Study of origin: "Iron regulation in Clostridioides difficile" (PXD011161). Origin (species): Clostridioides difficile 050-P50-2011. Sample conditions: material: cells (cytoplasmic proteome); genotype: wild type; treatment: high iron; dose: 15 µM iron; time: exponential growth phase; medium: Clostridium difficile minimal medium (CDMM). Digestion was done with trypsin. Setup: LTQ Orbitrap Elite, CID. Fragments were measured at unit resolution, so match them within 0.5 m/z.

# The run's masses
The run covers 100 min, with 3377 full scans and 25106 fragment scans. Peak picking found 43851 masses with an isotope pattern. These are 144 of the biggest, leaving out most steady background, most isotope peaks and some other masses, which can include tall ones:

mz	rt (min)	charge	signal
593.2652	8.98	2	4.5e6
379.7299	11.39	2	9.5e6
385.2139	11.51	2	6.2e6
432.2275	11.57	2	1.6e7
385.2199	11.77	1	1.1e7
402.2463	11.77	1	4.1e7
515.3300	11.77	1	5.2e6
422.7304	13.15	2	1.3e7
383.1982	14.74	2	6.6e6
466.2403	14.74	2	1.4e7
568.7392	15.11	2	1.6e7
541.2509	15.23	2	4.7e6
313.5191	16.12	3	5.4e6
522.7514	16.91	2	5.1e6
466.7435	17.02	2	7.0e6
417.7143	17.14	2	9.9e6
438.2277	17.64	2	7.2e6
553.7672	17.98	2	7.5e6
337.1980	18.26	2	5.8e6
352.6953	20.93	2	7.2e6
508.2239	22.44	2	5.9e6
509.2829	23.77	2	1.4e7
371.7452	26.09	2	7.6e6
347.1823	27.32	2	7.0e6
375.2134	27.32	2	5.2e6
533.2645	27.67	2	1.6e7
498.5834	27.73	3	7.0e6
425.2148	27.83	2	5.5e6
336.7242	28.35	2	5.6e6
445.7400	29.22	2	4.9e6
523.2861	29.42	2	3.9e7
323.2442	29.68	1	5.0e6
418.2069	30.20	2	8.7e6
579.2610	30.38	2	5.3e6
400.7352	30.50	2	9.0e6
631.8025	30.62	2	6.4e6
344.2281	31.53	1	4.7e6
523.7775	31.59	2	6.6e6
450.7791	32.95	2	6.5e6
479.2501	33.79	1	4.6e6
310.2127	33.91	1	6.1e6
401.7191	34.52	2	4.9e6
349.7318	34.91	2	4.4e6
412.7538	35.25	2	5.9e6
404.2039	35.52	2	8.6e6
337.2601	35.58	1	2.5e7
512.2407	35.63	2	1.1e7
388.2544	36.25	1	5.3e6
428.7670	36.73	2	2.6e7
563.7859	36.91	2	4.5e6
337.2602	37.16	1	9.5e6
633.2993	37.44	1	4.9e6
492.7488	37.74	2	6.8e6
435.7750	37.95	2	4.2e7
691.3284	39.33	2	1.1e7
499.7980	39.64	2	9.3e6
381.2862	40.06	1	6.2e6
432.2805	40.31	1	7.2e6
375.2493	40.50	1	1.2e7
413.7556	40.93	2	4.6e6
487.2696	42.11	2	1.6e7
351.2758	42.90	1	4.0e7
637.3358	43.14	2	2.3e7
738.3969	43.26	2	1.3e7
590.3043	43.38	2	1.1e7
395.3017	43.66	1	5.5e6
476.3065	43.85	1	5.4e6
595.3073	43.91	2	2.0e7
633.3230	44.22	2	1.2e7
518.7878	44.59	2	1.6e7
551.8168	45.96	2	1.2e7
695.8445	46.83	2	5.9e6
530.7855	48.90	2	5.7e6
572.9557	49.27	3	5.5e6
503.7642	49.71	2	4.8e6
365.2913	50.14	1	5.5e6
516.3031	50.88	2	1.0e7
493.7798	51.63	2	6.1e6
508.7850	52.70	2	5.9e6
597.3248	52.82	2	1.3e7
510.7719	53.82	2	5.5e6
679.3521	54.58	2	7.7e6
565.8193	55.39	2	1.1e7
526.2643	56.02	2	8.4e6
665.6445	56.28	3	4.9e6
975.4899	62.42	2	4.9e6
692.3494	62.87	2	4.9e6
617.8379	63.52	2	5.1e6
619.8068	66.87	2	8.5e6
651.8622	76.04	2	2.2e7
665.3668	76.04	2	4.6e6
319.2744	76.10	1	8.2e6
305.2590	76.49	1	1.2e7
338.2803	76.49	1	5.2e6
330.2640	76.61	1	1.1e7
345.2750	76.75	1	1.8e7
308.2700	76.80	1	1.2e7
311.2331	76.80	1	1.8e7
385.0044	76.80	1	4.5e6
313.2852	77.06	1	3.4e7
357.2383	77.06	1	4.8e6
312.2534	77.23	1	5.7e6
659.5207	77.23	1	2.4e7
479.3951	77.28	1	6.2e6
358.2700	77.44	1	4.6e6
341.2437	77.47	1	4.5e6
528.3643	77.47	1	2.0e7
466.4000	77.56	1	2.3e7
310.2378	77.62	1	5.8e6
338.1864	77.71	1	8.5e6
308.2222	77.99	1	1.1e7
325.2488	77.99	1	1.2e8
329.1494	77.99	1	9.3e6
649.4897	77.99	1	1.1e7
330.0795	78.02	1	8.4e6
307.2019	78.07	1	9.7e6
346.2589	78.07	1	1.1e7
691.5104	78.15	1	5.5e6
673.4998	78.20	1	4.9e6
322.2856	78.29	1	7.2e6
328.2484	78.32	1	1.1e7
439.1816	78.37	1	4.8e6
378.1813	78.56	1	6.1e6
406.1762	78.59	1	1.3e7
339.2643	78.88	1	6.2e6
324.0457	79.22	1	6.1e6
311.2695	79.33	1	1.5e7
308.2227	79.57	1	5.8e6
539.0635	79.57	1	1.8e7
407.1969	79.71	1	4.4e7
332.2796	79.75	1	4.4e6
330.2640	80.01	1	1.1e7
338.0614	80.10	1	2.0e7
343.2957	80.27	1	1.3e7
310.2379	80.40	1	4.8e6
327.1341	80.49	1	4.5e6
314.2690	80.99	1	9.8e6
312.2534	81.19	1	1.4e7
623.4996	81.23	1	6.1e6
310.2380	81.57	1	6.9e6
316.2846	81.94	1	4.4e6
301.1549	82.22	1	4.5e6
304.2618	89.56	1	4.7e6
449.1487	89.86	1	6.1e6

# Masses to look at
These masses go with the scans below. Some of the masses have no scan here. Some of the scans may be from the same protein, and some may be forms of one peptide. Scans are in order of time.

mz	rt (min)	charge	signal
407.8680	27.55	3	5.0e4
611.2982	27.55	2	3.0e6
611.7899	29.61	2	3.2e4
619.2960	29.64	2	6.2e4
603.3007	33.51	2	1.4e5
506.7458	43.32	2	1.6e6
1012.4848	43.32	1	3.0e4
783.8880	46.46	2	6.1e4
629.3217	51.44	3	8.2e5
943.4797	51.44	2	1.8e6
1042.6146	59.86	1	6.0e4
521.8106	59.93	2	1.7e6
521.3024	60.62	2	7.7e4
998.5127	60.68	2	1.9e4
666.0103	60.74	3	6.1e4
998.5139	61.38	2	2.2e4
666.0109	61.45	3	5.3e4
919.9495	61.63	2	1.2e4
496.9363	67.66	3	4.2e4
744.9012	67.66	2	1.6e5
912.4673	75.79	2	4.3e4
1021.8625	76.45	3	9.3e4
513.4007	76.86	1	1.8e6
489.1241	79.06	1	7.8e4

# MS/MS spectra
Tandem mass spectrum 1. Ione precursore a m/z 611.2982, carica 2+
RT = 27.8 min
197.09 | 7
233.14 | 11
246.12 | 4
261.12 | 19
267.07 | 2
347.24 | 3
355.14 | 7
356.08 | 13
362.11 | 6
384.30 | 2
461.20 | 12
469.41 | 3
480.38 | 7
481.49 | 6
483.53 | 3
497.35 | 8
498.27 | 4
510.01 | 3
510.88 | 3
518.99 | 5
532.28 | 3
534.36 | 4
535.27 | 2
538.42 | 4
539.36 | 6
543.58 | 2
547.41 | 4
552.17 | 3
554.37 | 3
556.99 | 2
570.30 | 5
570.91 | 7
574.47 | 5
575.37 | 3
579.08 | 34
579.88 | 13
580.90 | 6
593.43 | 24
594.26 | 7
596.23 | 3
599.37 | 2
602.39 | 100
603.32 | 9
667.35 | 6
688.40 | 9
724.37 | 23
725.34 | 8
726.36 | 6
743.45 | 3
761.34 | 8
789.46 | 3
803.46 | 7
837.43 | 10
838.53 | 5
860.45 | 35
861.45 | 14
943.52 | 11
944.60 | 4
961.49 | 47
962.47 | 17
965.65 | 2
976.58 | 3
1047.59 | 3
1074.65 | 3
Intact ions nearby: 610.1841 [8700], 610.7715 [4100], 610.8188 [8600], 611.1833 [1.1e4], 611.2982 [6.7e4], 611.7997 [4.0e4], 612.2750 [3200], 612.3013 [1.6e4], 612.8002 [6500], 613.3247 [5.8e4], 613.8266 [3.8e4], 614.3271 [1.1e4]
Peptide: M[+15.9949]LTGDNINTAR - 99%
Fragment assignments:
ion	m/z
a(2)	233.14
y(2)	246.12
b(2)	261.12
y(3)	347.24
b(3)	362.11
y(4)	461.20
b(5)	534.36
y(5)	574.47
prec-H2O 2+	602.39
y(6)	688.40
b(7)-H2O	743.45
b(7)	761.34
y(7)	803.46
y(8)	860.45
y(8) iso1	861.45
y(9)-H2O	943.52
y(9)-H2O iso1	944.60
y(9)	961.49
y(9) iso1	962.47
b(9)	976.58
b(10)	1047.59
y(10)	1074.65

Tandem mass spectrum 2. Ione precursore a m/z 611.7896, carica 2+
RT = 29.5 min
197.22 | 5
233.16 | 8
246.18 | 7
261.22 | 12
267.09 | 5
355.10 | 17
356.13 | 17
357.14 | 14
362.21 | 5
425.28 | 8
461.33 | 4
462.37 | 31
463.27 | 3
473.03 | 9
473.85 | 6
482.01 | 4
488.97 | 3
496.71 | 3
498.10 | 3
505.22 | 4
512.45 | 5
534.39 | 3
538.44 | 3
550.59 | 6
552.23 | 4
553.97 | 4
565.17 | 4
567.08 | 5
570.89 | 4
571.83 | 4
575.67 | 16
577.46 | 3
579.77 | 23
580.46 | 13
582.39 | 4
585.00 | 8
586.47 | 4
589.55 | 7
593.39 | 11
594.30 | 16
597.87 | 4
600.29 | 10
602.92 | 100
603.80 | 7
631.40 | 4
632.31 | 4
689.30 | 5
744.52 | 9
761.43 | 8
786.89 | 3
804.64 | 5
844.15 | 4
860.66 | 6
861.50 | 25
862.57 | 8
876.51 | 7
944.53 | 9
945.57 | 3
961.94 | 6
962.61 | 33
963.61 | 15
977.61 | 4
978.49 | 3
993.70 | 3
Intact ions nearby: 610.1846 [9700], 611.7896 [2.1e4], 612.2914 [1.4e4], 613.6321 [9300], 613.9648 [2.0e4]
Against scan 1, the neutral mass is about 0.98 Da heavier. Shared peaks include that scan's b(2), b(3), b(5), b(7) and y(2).
Peptide: M[+15.9949]LTGDNIN[+0.9840]TAR - 85%; or M[+15.9949]LTGDN[+0.9840]INTAR - 10%
Same sequence; the site is what is uncertain.
Fragment assignments (best match):
ion	m/z
a(2)	233.16
y(2)	246.18
b(2)	261.22
b(3)	362.21
y(4)	462.37
y(4) iso1	463.27
y(9)-H2O 2+	473.03
b(5)	534.39
y(10) 2+	538.44
prec-H2O 2+	602.92
b(6)-NH3	631.40
b(7)-NH3	744.52
b(7)	761.43
y(7)	804.64
y(8)	861.50
y(8) iso1	862.57
b(8)	876.51
y(9)-H2O	944.53
y(9)	962.61
y(9) iso1	963.61
b(9)	977.61

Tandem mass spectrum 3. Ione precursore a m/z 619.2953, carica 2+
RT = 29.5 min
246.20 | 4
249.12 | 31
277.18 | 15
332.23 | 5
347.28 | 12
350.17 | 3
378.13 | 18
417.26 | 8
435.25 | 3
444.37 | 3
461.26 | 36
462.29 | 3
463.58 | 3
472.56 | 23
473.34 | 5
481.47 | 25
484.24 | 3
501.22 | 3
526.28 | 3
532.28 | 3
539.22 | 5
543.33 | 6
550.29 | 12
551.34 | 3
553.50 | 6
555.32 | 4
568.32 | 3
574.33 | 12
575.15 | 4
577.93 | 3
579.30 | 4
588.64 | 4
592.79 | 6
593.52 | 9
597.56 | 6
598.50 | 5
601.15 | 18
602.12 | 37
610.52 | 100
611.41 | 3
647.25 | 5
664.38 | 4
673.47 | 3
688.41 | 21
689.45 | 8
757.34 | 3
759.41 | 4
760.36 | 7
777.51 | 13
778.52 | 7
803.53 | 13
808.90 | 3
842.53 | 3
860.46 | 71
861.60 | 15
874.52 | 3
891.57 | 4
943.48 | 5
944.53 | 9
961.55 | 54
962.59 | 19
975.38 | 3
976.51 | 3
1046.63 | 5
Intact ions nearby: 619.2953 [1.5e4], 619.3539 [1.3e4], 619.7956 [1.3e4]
Compared with scan 1, this peptide measures about 15.99 Da heavier. Recurring here: scan 1's y(2), y(3), y(4), y(5), y(6), y(7), y(8) and y(9). Shifted by that mass: scan 1's b(2) to 277.18, b(3) to 378.13, b(5) to 550.29, b(7) to 777.51.
Peptide: M[+31.9898]LTGDNINTAR - 75%; or other - 25%
Fragment assignments:
ion	m/z
y(2)	246.20
a(2)	249.12
b(2)	277.18
y(3)	347.28
a(3)	350.17
b(3)	378.13
b(4)-H2O	417.26
b(4)	435.25
y(4)	461.26
y(4) iso1	462.29
y(9) 2+	481.47
b(5)-H2O	532.28
b(5)	550.29
b(5) iso1	551.34
y(5)	574.33
y(5) iso1	575.15
prec-H2O 2+	610.52
b(6)-NH3	647.25
b(6)	664.38
y(6)	688.41
y(6) iso1	689.45
b(7)-H2O	759.41
b(7)-NH3	760.36
b(7)	777.51
b(7) iso1	778.52
y(7)	803.53
y(8)-H2O	842.53
y(8)	860.46
y(8) iso1	861.60
b(8)	891.57
y(9)-H2O	943.48
y(9)-NH3	944.53
y(9)	961.55
y(9) iso1	962.59
b(9)-NH3	975.38

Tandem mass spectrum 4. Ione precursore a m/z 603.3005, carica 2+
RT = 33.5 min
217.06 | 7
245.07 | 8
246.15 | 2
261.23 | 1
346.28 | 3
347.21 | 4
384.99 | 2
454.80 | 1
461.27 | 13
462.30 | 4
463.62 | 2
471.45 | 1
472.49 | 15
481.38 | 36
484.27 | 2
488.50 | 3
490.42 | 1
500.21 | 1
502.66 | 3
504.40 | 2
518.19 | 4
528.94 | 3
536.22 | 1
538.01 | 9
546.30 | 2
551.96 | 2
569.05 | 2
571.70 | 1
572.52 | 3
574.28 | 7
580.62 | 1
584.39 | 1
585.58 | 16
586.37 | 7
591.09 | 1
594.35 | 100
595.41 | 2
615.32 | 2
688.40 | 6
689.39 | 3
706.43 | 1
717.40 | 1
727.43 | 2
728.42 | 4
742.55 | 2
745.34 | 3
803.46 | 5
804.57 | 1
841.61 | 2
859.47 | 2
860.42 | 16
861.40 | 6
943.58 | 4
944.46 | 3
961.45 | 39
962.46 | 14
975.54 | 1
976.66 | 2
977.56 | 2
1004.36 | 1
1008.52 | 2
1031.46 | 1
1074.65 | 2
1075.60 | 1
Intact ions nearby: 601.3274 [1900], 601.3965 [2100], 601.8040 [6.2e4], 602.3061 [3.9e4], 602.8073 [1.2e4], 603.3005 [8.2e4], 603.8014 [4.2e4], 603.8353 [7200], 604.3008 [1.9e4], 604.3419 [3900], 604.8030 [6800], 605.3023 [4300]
Relative to scan 1, the neutral mass is about 16.00 Da lighter. The peaks in common include scan 1's y(3), y(4), y(5), y(6), y(7), y(8), y(9) and y(10). Shifted by that mass: that scan's b(2) to 245.07, b(3) to 346.28, b(5) to 518.19, b(7) to 745.34.
Peptide: MLTGDNINTAR - 99%
Fragment assignments:
ion	m/z
a(2)	217.06
b(2)	245.07
y(2)	246.15
b(3)	346.28
y(3)	347.21
y(4)	461.27
y(4) iso1	462.30
y(9)-H2O 2+	472.49
y(9) 2+	481.38
b(5)	518.19
y(10) 2+	538.01
y(5)	574.28
prec-H2O 2+	594.35
y(6)	688.40
y(6) iso1	689.39
b(7)-H2O	727.43
b(7)-NH3	728.42
b(7)	745.34
y(7)	803.46
y(7) iso1	804.57
y(8)	860.42
y(8) iso1	861.40
y(9)	961.45
y(9) iso1	962.46
y(10)	1074.65
y(10) iso1	1075.60

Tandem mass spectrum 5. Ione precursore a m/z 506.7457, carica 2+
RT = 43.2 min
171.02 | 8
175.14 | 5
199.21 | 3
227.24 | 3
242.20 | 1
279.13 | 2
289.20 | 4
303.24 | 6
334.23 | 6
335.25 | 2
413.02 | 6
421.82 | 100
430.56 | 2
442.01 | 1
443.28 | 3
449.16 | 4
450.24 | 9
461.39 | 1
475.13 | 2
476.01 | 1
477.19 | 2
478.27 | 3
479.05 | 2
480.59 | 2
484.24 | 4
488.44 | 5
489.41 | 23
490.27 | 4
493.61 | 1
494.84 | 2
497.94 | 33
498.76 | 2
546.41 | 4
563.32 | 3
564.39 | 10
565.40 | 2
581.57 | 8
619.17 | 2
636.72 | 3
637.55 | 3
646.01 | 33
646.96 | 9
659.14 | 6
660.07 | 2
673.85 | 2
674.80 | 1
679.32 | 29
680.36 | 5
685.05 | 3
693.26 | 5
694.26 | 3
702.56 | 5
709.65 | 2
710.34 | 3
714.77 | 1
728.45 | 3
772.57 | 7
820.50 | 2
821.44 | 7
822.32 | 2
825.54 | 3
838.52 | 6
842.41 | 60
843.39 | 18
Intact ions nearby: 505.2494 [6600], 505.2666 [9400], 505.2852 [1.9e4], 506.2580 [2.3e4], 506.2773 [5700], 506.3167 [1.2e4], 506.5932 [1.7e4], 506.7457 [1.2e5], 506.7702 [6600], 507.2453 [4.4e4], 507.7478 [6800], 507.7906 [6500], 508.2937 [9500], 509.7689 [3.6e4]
Peptide: GIYDNFQR - 99%
Fragment assignments:
ion	m/z
b(2)	171.02
y(1)	175.14
y(2)	303.24
b(3)	334.23
y(6) 2+	421.82
b(4)	449.16
y(3)	450.24
y(7) 2+	478.27
prec-H2O 2+	497.94
b(5)	563.32
y(4)	564.39
y(4) iso1	565.40
y(5)	679.32
y(5) iso1	680.36
b(6)-NH3	693.26
b(6)-NH3 iso1	694.26
b(6)	710.34
b(7)-NH3	821.44
b(7)-NH3 iso1	822.32
b(7)	838.52
y(6)	842.41
y(6) iso1	843.39

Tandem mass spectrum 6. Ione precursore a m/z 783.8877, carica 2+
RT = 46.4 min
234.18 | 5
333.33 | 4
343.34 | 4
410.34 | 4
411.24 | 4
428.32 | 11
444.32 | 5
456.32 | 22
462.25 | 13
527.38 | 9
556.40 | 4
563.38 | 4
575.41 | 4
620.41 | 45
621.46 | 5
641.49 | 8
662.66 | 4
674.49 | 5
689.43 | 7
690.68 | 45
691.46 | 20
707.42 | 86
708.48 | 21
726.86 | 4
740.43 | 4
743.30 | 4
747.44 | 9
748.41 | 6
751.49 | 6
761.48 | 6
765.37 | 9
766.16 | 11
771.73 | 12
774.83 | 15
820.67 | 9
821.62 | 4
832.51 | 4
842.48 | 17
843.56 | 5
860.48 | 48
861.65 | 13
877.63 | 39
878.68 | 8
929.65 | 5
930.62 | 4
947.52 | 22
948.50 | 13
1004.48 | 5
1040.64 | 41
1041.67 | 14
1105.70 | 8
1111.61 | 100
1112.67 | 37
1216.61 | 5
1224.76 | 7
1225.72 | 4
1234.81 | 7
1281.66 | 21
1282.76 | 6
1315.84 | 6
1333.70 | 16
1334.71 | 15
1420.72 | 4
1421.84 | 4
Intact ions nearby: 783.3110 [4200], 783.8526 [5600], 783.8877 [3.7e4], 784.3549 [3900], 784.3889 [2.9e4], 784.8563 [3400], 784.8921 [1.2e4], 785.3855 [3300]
Peptide: ADVGIAM[+31.9898]GISGTEVSK - 90%
Fragment assignments:
ion	m/z
y(2)	234.18
y(3)	333.33
b(4)	343.34
a(5)	428.32
y(4)-H2O	444.32
b(5)	456.32
y(4)	462.25
b(6)	527.38
y(11) 2+	556.40
y(5)	563.38
y(6)	620.41
y(6) iso1	621.46
y(13) 2+	641.49
y(7)-H2O	689.43
y(14) 2+	690.68
y(7)	707.42
y(7) iso1	708.48
b(8)	747.44
prec-H2O 2+	774.83
y(8)	820.67
y(8) iso1	821.62
a(9)	832.51
b(9)-H2O	842.48
b(9)-H2O iso1	843.56
b(9)	860.48
b(9) iso1	861.65
y(9)	877.63
y(9) iso1	878.68
b(10)-H2O	929.65
b(10)	947.52
b(10) iso1	948.50
b(11)	1004.48
y(10)	1040.64
y(10) iso1	1041.67
b(12)	1105.70
y(11)	1111.61
y(11) iso1	1112.67
b(13)-H2O	1216.61
y(12)	1224.76
y(12) iso1	1225.72
y(13)	1281.66
y(13) iso1	1282.76
b(14)-H2O	1315.84
b(14)	1333.70
b(14) iso1	1334.71
b(15)	1420.72
b(15) iso1	1421.84

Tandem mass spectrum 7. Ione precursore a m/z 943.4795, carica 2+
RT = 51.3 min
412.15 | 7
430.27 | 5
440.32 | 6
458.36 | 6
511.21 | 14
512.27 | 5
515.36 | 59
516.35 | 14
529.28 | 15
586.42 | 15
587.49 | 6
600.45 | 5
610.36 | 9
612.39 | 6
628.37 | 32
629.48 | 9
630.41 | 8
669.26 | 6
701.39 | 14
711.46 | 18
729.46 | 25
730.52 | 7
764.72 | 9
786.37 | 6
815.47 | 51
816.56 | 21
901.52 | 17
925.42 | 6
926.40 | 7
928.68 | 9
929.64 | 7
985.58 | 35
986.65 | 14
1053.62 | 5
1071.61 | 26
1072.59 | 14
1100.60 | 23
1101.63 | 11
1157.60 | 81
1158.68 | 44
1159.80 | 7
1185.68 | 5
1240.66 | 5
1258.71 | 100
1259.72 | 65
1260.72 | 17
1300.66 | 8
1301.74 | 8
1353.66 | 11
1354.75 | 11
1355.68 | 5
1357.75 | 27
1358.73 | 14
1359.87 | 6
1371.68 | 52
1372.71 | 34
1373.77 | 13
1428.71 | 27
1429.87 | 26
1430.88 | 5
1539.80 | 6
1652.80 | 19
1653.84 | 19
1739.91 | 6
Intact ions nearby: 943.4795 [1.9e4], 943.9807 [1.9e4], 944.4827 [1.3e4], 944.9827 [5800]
Peptide: SGDVVAVTGDGINDAPALSK - 99%
Fragment assignments:
ion	m/z
a(5)	430.27
b(5)-H2O	440.32
b(5)	458.36
b(6)-H2O	511.21
y(5)	515.36
y(5) iso1	516.35
b(6)	529.28
y(6)	586.42
y(6) iso1	587.49
a(7)	600.45
b(7)-H2O	610.36
b(7)	628.37
b(7) iso1	629.48
y(7)	701.39
b(8)-H2O	711.46
b(8)	729.46
b(8) iso1	730.52
y(16) 2+	764.72
b(9)	786.37
y(8)	815.47
y(8) iso1	816.56
b(10)	901.52
y(9)	928.68
y(10)	985.58
y(10) iso1	986.65
b(12)-H2O	1053.62
b(12)	1071.61
b(12) iso1	1072.59
y(11)	1100.60
y(11) iso1	1101.63
y(12)	1157.60
y(12) iso1	1158.68
b(13)	1185.68
y(13)-H2O	1240.66
y(13)	1258.71
y(13) iso1	1259.72
b(14)	1300.66
b(14) iso1	1301.74
b(15)-H2O	1353.66
y(14)	1357.75
y(14) iso1	1358.73
b(15)	1371.68
b(15) iso1	1372.71
y(15)	1428.71
y(15) iso1	1429.87
b(17)	1539.80
b(18)	1652.80
b(18) iso1	1653.84
b(19)	1739.91

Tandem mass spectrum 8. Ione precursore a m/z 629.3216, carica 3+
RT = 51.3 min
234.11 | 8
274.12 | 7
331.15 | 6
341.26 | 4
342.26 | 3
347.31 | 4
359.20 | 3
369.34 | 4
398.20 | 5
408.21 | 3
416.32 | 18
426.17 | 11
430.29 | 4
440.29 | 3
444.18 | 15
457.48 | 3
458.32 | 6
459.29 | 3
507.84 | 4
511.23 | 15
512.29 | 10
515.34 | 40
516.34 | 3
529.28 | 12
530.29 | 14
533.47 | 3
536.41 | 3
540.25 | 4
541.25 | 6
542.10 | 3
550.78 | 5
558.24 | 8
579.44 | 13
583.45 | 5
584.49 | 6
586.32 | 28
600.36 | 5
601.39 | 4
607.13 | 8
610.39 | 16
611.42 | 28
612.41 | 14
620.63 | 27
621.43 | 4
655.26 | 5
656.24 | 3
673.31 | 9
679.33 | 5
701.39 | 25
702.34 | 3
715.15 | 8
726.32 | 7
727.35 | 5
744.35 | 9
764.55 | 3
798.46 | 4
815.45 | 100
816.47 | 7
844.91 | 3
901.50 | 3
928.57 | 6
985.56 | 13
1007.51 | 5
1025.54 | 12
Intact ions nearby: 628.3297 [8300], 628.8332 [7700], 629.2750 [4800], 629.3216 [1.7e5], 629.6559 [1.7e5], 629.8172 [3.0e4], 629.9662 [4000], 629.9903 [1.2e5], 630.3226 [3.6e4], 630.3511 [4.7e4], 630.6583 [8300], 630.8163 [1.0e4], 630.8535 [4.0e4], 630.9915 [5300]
Same neutral mass as scan 7, in a different charge state and at about the same time. The peaks in common include scan 7's b(10), y(5), y(6), y(7), y(8), y(9), y(10) and y(16) 2+.
Peptide: SGDVVAVTGDGINDAPALSK - 99%
Fragment assignments:
ion	m/z
y(2)	234.11
b(4)-H2O	341.26
y(3)	347.31
b(4)	359.20
y(8) 2+	408.21
a(5)	430.29
b(5)-H2O	440.29
b(5)	458.32
b(6)-H2O	511.23
y(5)	515.34
y(5) iso1	516.34
b(6)	529.28
b(12) 2+	536.41
y(11) 2+	550.78
y(12) 2+	579.44
y(6)	586.32
b(7)-H2O	610.39
y(14) 2+	679.33
y(7)	701.39
y(7) iso1	702.34
y(16) 2+	764.55
y(8)-NH3	798.46
y(8)	815.45
y(8) iso1	816.47
b(10)	901.50
y(9)	928.57
y(10)	985.56

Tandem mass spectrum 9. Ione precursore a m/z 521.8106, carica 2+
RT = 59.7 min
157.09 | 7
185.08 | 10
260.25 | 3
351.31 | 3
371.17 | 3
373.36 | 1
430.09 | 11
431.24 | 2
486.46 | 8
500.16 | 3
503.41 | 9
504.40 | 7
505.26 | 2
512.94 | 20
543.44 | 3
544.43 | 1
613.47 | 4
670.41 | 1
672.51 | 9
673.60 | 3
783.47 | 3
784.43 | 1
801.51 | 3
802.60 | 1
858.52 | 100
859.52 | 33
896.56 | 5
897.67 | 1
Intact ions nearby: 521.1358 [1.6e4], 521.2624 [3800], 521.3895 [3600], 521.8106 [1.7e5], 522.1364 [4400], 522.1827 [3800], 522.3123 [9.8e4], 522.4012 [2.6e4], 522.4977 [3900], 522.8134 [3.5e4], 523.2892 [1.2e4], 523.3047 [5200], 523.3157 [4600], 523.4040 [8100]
Peptide: AIGEELGLLK - 99%
Fragment assignments:
ion	m/z
a(2)	157.09
b(2)	185.08
y(2)	260.25
b(4)	371.17
y(3)	373.36
y(8) 2+	430.09
y(9) 2+	486.46
b(5)	500.16
prec-H2O 2+	512.94
y(5)	543.44
y(5) iso1	544.43
b(6)	613.47
b(7)	670.41
y(6)	672.51
y(6) iso1	673.60
y(7)	801.51
y(7) iso1	802.60
y(8)	858.52
y(8) iso1	859.52
b(9)	896.56
b(9) iso1	897.67

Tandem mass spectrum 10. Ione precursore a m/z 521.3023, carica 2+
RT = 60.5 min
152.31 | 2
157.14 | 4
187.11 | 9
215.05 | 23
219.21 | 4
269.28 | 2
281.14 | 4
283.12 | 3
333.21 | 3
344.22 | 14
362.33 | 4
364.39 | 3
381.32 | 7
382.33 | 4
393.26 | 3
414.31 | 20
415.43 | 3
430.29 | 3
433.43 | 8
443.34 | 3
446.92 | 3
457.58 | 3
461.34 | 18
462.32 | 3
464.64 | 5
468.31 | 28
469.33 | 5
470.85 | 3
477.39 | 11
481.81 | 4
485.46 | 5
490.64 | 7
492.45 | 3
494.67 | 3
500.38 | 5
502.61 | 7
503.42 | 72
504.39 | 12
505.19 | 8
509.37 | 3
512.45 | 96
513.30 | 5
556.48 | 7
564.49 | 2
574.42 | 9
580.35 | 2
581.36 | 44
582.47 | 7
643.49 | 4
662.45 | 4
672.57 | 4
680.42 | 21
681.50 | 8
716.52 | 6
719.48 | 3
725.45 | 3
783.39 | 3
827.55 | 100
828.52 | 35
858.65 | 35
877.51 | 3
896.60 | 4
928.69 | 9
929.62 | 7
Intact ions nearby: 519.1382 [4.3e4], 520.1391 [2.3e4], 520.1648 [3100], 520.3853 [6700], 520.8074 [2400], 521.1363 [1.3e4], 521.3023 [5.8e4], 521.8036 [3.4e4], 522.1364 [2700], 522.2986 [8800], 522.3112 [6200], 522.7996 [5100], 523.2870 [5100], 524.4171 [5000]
Peptide: LTFVLSYAK - 99%
Fragment assignments:
ion	m/z
a(2)	187.11
b(2)	215.05
b(3)-H2O	344.22
b(3)	362.33
y(3)	381.32
y(7) 2+	414.31
b(4)-H2O	443.34
b(4)	461.34
b(4) iso1	462.32
y(4)	468.31
y(4) iso1	469.33
prec-H2O 2+	512.45
b(5)-H2O	556.48
b(5)	574.42
y(5)	581.36
y(5) iso1	582.47
b(6)-H2O	643.49
y(6)-H2O	662.45
y(6)	680.42
y(6) iso1	681.50
y(7)	827.55
y(7) iso1	828.52
b(8)-H2O	877.51
y(8)	928.69

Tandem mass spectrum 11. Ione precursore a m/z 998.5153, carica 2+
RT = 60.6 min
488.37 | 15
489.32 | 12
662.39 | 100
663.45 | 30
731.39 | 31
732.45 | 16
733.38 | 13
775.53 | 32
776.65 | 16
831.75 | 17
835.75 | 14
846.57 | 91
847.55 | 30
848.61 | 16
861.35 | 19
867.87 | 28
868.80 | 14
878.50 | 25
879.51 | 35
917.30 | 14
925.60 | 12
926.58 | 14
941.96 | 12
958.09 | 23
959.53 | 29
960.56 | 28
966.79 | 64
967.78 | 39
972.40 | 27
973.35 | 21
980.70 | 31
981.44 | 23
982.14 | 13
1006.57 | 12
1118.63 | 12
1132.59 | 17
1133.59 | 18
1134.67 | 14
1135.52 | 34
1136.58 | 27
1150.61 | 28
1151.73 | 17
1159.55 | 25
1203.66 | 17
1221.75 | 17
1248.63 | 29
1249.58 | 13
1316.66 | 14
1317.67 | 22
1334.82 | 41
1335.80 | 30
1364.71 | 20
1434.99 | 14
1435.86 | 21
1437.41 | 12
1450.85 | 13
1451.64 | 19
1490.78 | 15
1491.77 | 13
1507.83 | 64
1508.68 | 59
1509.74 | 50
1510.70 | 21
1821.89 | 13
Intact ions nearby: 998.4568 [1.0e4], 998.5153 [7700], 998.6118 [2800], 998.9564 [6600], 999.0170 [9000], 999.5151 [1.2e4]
Peptide: GNYQVM[+15.9949]QSLIAIGSGGVTGK - 90%
Fragment assignments:
ion	m/z
y(8)	662.39
y(8) iso1	663.45
y(9)	775.53
y(9) iso1	776.65
y(17) 2+	831.75
y(10)	846.57
y(10) iso1	847.55
y(11)	959.53
b(10)-H2O	1132.59
b(10)-NH3	1133.59
b(10)-NH3 iso1	1134.67
b(10)	1150.61
b(10) iso1	1151.73
y(13)	1159.55
b(11)-H2O	1203.66
b(11)	1221.75
b(12)-H2O	1316.66
b(12)-NH3	1317.67
b(12)	1334.82
b(12) iso1	1335.80
y(15)	1434.99

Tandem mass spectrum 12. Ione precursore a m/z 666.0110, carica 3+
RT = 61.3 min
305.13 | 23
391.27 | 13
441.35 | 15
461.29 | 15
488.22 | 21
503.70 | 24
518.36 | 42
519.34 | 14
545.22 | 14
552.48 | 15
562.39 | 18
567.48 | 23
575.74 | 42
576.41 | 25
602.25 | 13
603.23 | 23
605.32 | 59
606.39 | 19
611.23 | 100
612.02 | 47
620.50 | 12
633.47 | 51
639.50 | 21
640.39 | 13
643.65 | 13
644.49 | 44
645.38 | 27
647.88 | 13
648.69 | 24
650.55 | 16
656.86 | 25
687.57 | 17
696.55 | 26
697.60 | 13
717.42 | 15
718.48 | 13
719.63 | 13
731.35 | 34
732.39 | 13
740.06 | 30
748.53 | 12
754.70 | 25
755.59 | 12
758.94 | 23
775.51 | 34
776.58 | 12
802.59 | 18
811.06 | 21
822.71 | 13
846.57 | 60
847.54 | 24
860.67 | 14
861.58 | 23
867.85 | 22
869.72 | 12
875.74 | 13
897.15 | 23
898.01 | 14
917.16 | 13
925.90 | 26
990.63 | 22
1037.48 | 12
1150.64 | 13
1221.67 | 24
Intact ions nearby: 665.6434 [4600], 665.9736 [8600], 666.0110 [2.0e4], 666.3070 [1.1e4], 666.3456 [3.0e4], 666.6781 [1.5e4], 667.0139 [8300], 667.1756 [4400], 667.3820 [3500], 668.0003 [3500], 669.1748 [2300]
The same neutral mass as scan 11, at another charge. The peaks in common include that scan's b(10), b(11) and y(9).
Peptide: GNYQVM[+15.9949]QSLIAIGSGGVTGK - 90%
Fragment assignments:
ion	m/z
y(3)	305.13
y(5)	461.29
y(6)	518.36
y(6) iso1	519.34
b(5)	562.39
b(10) 2+	575.74
y(7)	605.32
y(7) iso1	606.39
b(11) 2+	611.23
y(14) 2+	644.49
b(13)-H2O 2+	687.57
b(13) 2+	696.55
b(14) 2+	740.06
y(9)	775.51
y(9) iso1	776.58
y(10) or b(17) 2+	846.57
b(18) 2+	897.15
b(9)	1037.48
b(10)	1150.64
b(11)	1221.67

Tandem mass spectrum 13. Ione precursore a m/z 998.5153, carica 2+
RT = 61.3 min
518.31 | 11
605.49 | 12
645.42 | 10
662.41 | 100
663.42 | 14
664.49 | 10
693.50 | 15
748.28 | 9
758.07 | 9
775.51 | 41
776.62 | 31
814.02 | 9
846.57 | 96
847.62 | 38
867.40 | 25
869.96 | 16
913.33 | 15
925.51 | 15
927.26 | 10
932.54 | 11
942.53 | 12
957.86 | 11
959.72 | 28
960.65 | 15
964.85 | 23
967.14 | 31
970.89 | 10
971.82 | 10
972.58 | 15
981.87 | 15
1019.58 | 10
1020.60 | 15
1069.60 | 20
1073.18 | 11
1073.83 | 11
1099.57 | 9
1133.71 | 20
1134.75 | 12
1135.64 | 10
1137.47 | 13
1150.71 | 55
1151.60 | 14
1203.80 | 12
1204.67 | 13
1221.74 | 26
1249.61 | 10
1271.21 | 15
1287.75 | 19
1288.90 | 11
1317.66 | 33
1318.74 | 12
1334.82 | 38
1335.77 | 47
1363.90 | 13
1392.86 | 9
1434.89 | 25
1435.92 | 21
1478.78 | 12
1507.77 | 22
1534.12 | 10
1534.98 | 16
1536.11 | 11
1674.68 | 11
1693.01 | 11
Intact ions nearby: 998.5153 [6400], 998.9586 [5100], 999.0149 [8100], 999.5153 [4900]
Same precursor as scan 11. Shared peaks include scan 11's b(10), b(11), b(12), y(8), y(9), y(10), y(11) and y(15).
Peptide: GNYQVM[+15.9949]QSLIAIGSGGVTGK - 99%
Fragment assignments:
ion	m/z
y(6)	518.31
y(7)	605.49
y(8)-NH3	645.42
y(8)	662.41
y(8) iso1	663.42
y(9)	775.51
y(10)	846.57
y(10) iso1	847.62
y(18) 2+	913.33
y(11)	959.72
y(11) iso1	960.65
b(9)-H2O	1019.58
b(9)-NH3	1020.60
b(10)-NH3	1133.71
b(10)-NH3 iso1	1134.75
b(10)	1150.71
b(10) iso1	1151.60
b(11)-NH3	1204.67
b(11)	1221.74
y(14)	1287.75
y(14) iso1	1288.90
b(12)	1334.82
y(15)	1434.89
y(15) iso1	1435.92
b(14)	1478.78

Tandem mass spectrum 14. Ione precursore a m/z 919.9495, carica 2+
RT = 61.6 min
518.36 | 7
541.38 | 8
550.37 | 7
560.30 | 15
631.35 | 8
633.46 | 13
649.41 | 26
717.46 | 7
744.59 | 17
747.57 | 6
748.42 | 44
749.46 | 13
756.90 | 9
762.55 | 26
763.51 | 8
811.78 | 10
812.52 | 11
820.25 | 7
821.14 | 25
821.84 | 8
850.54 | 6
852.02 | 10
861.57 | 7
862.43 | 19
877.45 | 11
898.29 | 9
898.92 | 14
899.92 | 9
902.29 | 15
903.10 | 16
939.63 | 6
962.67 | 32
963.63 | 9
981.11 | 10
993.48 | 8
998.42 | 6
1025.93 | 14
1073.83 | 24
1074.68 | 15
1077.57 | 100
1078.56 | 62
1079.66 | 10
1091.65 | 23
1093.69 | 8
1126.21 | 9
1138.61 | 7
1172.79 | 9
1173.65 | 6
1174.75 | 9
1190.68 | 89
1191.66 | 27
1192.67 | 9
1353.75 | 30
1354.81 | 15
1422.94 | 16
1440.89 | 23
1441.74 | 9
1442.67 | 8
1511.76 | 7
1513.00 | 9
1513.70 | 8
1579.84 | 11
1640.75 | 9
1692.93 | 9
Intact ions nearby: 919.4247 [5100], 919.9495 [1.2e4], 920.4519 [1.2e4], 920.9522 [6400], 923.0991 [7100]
Peptide: VVEASYIDTLDDEELK - 99%
Fragment assignments:
ion	m/z
y(4)	518.36
b(6)-H2O	631.35
y(5)	633.46
b(6)	649.41
b(7)-H2O	744.59
y(13)-H2O 2+	747.57
y(6)	748.42
y(6) iso1	749.46
b(7)	762.55
b(7) iso1	763.51
y(14) 2+	821.14
y(7)	861.57
b(8)	877.45
y(8)	962.67
y(8) iso1	963.63
y(9)	1077.57
y(9) iso1	1078.56
b(10)	1091.65
y(10)	1190.68
y(10) iso1	1191.66
y(11)	1353.75
y(11) iso1	1354.81
y(12)	1440.89
y(12) iso1	1441.74
y(13)	1511.76
b(14)	1579.84
y(14)	1640.75
b(15)	1692.93

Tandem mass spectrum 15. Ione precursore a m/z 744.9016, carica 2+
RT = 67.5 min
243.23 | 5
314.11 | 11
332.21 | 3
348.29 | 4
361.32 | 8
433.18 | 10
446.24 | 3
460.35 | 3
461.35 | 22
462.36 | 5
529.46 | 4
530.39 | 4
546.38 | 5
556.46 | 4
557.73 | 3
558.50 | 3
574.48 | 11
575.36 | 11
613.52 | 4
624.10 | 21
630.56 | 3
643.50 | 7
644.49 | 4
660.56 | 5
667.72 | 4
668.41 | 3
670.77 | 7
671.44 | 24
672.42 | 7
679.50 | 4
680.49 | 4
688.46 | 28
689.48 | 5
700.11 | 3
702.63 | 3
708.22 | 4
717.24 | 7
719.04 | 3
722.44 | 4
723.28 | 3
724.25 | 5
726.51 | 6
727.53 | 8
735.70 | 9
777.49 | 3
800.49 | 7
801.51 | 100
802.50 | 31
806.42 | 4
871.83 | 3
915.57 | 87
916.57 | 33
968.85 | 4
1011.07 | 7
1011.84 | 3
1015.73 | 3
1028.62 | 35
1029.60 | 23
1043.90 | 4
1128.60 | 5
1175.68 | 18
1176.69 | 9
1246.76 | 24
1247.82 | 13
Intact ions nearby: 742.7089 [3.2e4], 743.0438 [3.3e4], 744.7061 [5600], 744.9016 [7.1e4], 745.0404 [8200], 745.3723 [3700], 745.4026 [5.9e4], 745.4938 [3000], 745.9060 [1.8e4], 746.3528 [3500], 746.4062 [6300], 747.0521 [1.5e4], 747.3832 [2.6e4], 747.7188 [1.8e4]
Peptide: IEAFLNPEDVTLK - 99%
Fragment assignments:
ion	m/z
b(3)	314.11
y(3)	361.32
a(4)	433.18
y(4)	460.35
b(4)	461.35
b(4) iso1	462.36
a(5)	546.38
b(5)-H2O	556.46
b(5)	574.48
y(5)	575.36
y(11) 2+	624.10
b(6)-NH3	671.44
b(6)-NH3 iso1	672.42
b(6)	688.46
b(6) iso1	689.48
prec-H2O 2+	735.70
y(7)	801.51
y(7) iso1	802.50
y(8)	915.57
y(8) iso1	916.57
y(9)	1028.62
b(9)	1029.60
b(10)	1128.60
y(10)	1175.68
y(10) iso1	1176.69
y(11)	1246.76
y(11) iso1	1247.82

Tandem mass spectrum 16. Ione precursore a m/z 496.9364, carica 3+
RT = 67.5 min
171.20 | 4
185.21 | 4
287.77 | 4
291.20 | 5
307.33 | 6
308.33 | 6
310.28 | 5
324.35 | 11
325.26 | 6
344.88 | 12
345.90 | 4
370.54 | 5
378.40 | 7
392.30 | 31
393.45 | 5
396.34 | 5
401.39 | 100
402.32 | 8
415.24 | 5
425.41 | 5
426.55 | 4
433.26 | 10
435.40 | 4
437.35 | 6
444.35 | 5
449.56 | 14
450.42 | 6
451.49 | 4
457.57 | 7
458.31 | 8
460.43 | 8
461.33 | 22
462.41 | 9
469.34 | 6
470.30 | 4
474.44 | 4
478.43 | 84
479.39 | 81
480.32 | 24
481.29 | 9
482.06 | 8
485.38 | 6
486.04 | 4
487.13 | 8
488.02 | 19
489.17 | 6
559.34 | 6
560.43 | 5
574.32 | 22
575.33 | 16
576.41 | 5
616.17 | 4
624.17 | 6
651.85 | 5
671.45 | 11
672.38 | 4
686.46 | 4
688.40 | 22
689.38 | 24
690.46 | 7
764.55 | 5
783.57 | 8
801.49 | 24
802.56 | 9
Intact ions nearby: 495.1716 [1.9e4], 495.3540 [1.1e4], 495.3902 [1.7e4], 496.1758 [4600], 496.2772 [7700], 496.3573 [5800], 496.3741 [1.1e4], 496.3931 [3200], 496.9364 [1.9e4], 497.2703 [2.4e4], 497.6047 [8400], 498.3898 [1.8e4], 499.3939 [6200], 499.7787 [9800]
The same neutral mass as scan 15, at another charge and at about the same time. Recurring here: that scan's b(4), b(5), y(4), y(5) and y(7).
Peptide: IEAFLNPEDVTLK - 99%
Fragment assignments:
ion	m/z
b(6) 2+	344.88
y(7)-H2O 2+	392.30
y(7) 2+	401.39
a(4)	433.26
y(8) 2+	458.31
y(4)	460.43
b(4)	461.33
b(4) iso1	462.41
b(5)	574.32
y(5)	575.33
y(5) iso1	576.41
b(6) or y(12) 2+	688.40
y(7)	801.49
y(7) iso1	802.56

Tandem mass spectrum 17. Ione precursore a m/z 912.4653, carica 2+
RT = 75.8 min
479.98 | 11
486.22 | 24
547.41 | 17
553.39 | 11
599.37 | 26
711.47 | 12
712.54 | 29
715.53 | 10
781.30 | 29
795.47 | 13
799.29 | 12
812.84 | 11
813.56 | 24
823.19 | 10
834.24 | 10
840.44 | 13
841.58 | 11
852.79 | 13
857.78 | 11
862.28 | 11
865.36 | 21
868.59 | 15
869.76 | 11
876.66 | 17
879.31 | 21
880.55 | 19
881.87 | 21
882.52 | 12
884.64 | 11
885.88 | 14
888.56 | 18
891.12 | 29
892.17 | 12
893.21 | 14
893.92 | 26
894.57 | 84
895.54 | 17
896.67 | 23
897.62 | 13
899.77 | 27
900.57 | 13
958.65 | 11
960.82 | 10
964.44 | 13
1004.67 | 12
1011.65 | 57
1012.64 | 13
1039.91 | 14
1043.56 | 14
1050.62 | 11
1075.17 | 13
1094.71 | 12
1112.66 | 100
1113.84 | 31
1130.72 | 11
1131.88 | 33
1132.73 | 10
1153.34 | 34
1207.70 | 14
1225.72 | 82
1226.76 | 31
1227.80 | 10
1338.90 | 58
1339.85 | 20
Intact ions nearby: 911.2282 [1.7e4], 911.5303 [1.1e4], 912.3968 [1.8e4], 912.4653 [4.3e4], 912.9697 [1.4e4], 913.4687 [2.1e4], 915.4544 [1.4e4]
Peptide: N[+0.9840]AADIILTDDSFSTIVK - 95%
Fragment assignments:
ion	m/z
b(5)	486.22
y(5)	547.41
b(6)	599.37
b(7)	712.54
b(8)-H2O	795.47
b(8)	813.56
y(8)	896.67
y(8) iso1	897.62
y(9)	1011.65
y(9) iso1	1012.64
b(10)	1043.56
y(10)	1112.66
y(10) iso1	1113.84
b(11)	1130.72
y(11)-H2O	1207.70
y(11)	1225.72
y(11) iso1	1226.76
y(12)	1338.90
y(12) iso1	1339.85

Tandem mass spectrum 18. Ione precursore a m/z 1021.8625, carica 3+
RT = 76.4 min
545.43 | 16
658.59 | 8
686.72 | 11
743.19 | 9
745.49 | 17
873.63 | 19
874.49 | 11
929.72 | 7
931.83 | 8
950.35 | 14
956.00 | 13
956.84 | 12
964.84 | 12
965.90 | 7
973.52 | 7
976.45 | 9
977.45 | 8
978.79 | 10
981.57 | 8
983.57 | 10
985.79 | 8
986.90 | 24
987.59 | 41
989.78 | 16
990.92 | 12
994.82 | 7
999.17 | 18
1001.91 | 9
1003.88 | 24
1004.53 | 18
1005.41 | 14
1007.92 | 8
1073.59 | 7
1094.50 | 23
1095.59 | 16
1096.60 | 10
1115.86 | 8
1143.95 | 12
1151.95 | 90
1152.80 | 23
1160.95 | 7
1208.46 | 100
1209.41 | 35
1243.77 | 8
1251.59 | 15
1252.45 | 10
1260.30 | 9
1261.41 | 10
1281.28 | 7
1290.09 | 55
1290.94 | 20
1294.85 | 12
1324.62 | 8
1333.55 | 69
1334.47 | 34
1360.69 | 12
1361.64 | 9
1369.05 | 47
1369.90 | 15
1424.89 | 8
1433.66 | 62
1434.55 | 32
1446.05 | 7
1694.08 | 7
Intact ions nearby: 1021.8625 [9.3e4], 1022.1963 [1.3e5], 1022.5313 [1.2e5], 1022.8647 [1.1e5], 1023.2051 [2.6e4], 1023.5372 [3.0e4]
Peptide: VVEASYIDTLDDEELKQEIQSISIVAR - 99%
Fragment assignments:
ion	m/z
y(5)	545.43
y(6)	658.59
y(12) 2+	686.72
y(13) 2+	743.19
y(7)	745.49
y(8)	873.63
y(8) iso1	874.49
y(16) 2+	929.72
y(25) 3+	956.00
y(9) or y(17) 2+	986.90
b(10)-H2O	1073.59
y(19) 2+	1094.50
y(10)	1115.86
y(20) 2+	1151.95
y(21) 2+	1208.46
y(11)	1243.77
b(22) 2+	1260.30
y(22) 2+	1290.09
b(23)-H2O 2+	1294.85
y(23) 2+	1333.55
y(24) 2+	1369.05
y(25) 2+	1433.66

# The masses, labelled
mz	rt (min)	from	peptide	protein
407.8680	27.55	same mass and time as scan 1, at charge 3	M[+15.9949]LTGDNINTAR	P-type Ca(2+) transporter (A0A069A961)
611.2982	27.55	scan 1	M[+15.9949]LTGDNINTAR	P-type Ca(2+) transporter (A0A069A961)
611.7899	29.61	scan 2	M[+15.9949]LTGDNIN[+0.9840]TAR (site uncertain)	P-type Ca(2+) transporter (A0A069A961)
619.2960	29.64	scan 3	M[+31.9898]LTGDNINTAR (uncertain)	P-type Ca(2+) transporter (A0A069A961), if the peptide is right
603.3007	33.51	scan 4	MLTGDNINTAR	P-type Ca(2+) transporter (A0A069A961)
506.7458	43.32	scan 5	GIYDNFQR	P-type Ca(2+) transporter (A0A069A961)
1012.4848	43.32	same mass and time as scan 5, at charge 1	GIYDNFQR	P-type Ca(2+) transporter (A0A069A961)
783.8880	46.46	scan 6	ADVGIAM[+31.9898]GISGTEVSK	P-type Ca(2+) transporter (A0A069A961)
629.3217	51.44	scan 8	SGDVVAVTGDGINDAPALSK	P-type Ca(2+) transporter (A0A069A961)
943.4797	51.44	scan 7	SGDVVAVTGDGINDAPALSK	P-type Ca(2+) transporter (A0A069A961)
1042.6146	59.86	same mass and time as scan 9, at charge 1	AIGEELGLLK	P-type Ca(2+) transporter (A0A069A961)
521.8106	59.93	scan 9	AIGEELGLLK	P-type Ca(2+) transporter (A0A069A961)
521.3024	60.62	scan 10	LTFVLSYAK	mrdB
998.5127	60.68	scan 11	GNYQVM[+15.9949]QSLIAIGSGGVTGK	mrdB
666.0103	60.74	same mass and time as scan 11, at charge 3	GNYQVM[+15.9949]QSLIAIGSGGVTGK	mrdB
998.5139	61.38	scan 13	GNYQVM[+15.9949]QSLIAIGSGGVTGK	mrdB
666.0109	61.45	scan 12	GNYQVM[+15.9949]QSLIAIGSGGVTGK	mrdB
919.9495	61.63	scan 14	VVEASYIDTLDDEELK	P-type Ca(2+) transporter (A0A069A961)
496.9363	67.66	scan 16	IEAFLNPEDVTLK	mrdB
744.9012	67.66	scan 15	IEAFLNPEDVTLK	mrdB
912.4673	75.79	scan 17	N[+0.9840]AADIILTDDSFSTIVK	P-type Ca(2+) transporter (A0A069A961)
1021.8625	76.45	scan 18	VVEASYIDTLDDEELKQEIQSISIVAR	P-type Ca(2+) transporter (A0A069A961)
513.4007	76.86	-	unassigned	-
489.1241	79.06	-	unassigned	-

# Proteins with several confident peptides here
- Scans 1, 2, 4, 5, 6, 7, 8, 9, 14, 17 and 18: 8 peptides of P-type Ca(2+) transporter (BN1095_260025, A0A069A961). These scans cover residues 586-606, 611-637, 653-705 and 712-719 of its 923 residues. Scan 3 may belong here too.
- Scans 10, 11, 12, 13, 15 and 16: 3 peptides of Rod shape-determining protein MrdB (mrdB, A0AAX3GW13). These scans cover residues 126-134 and 219-251 of its 376 residues.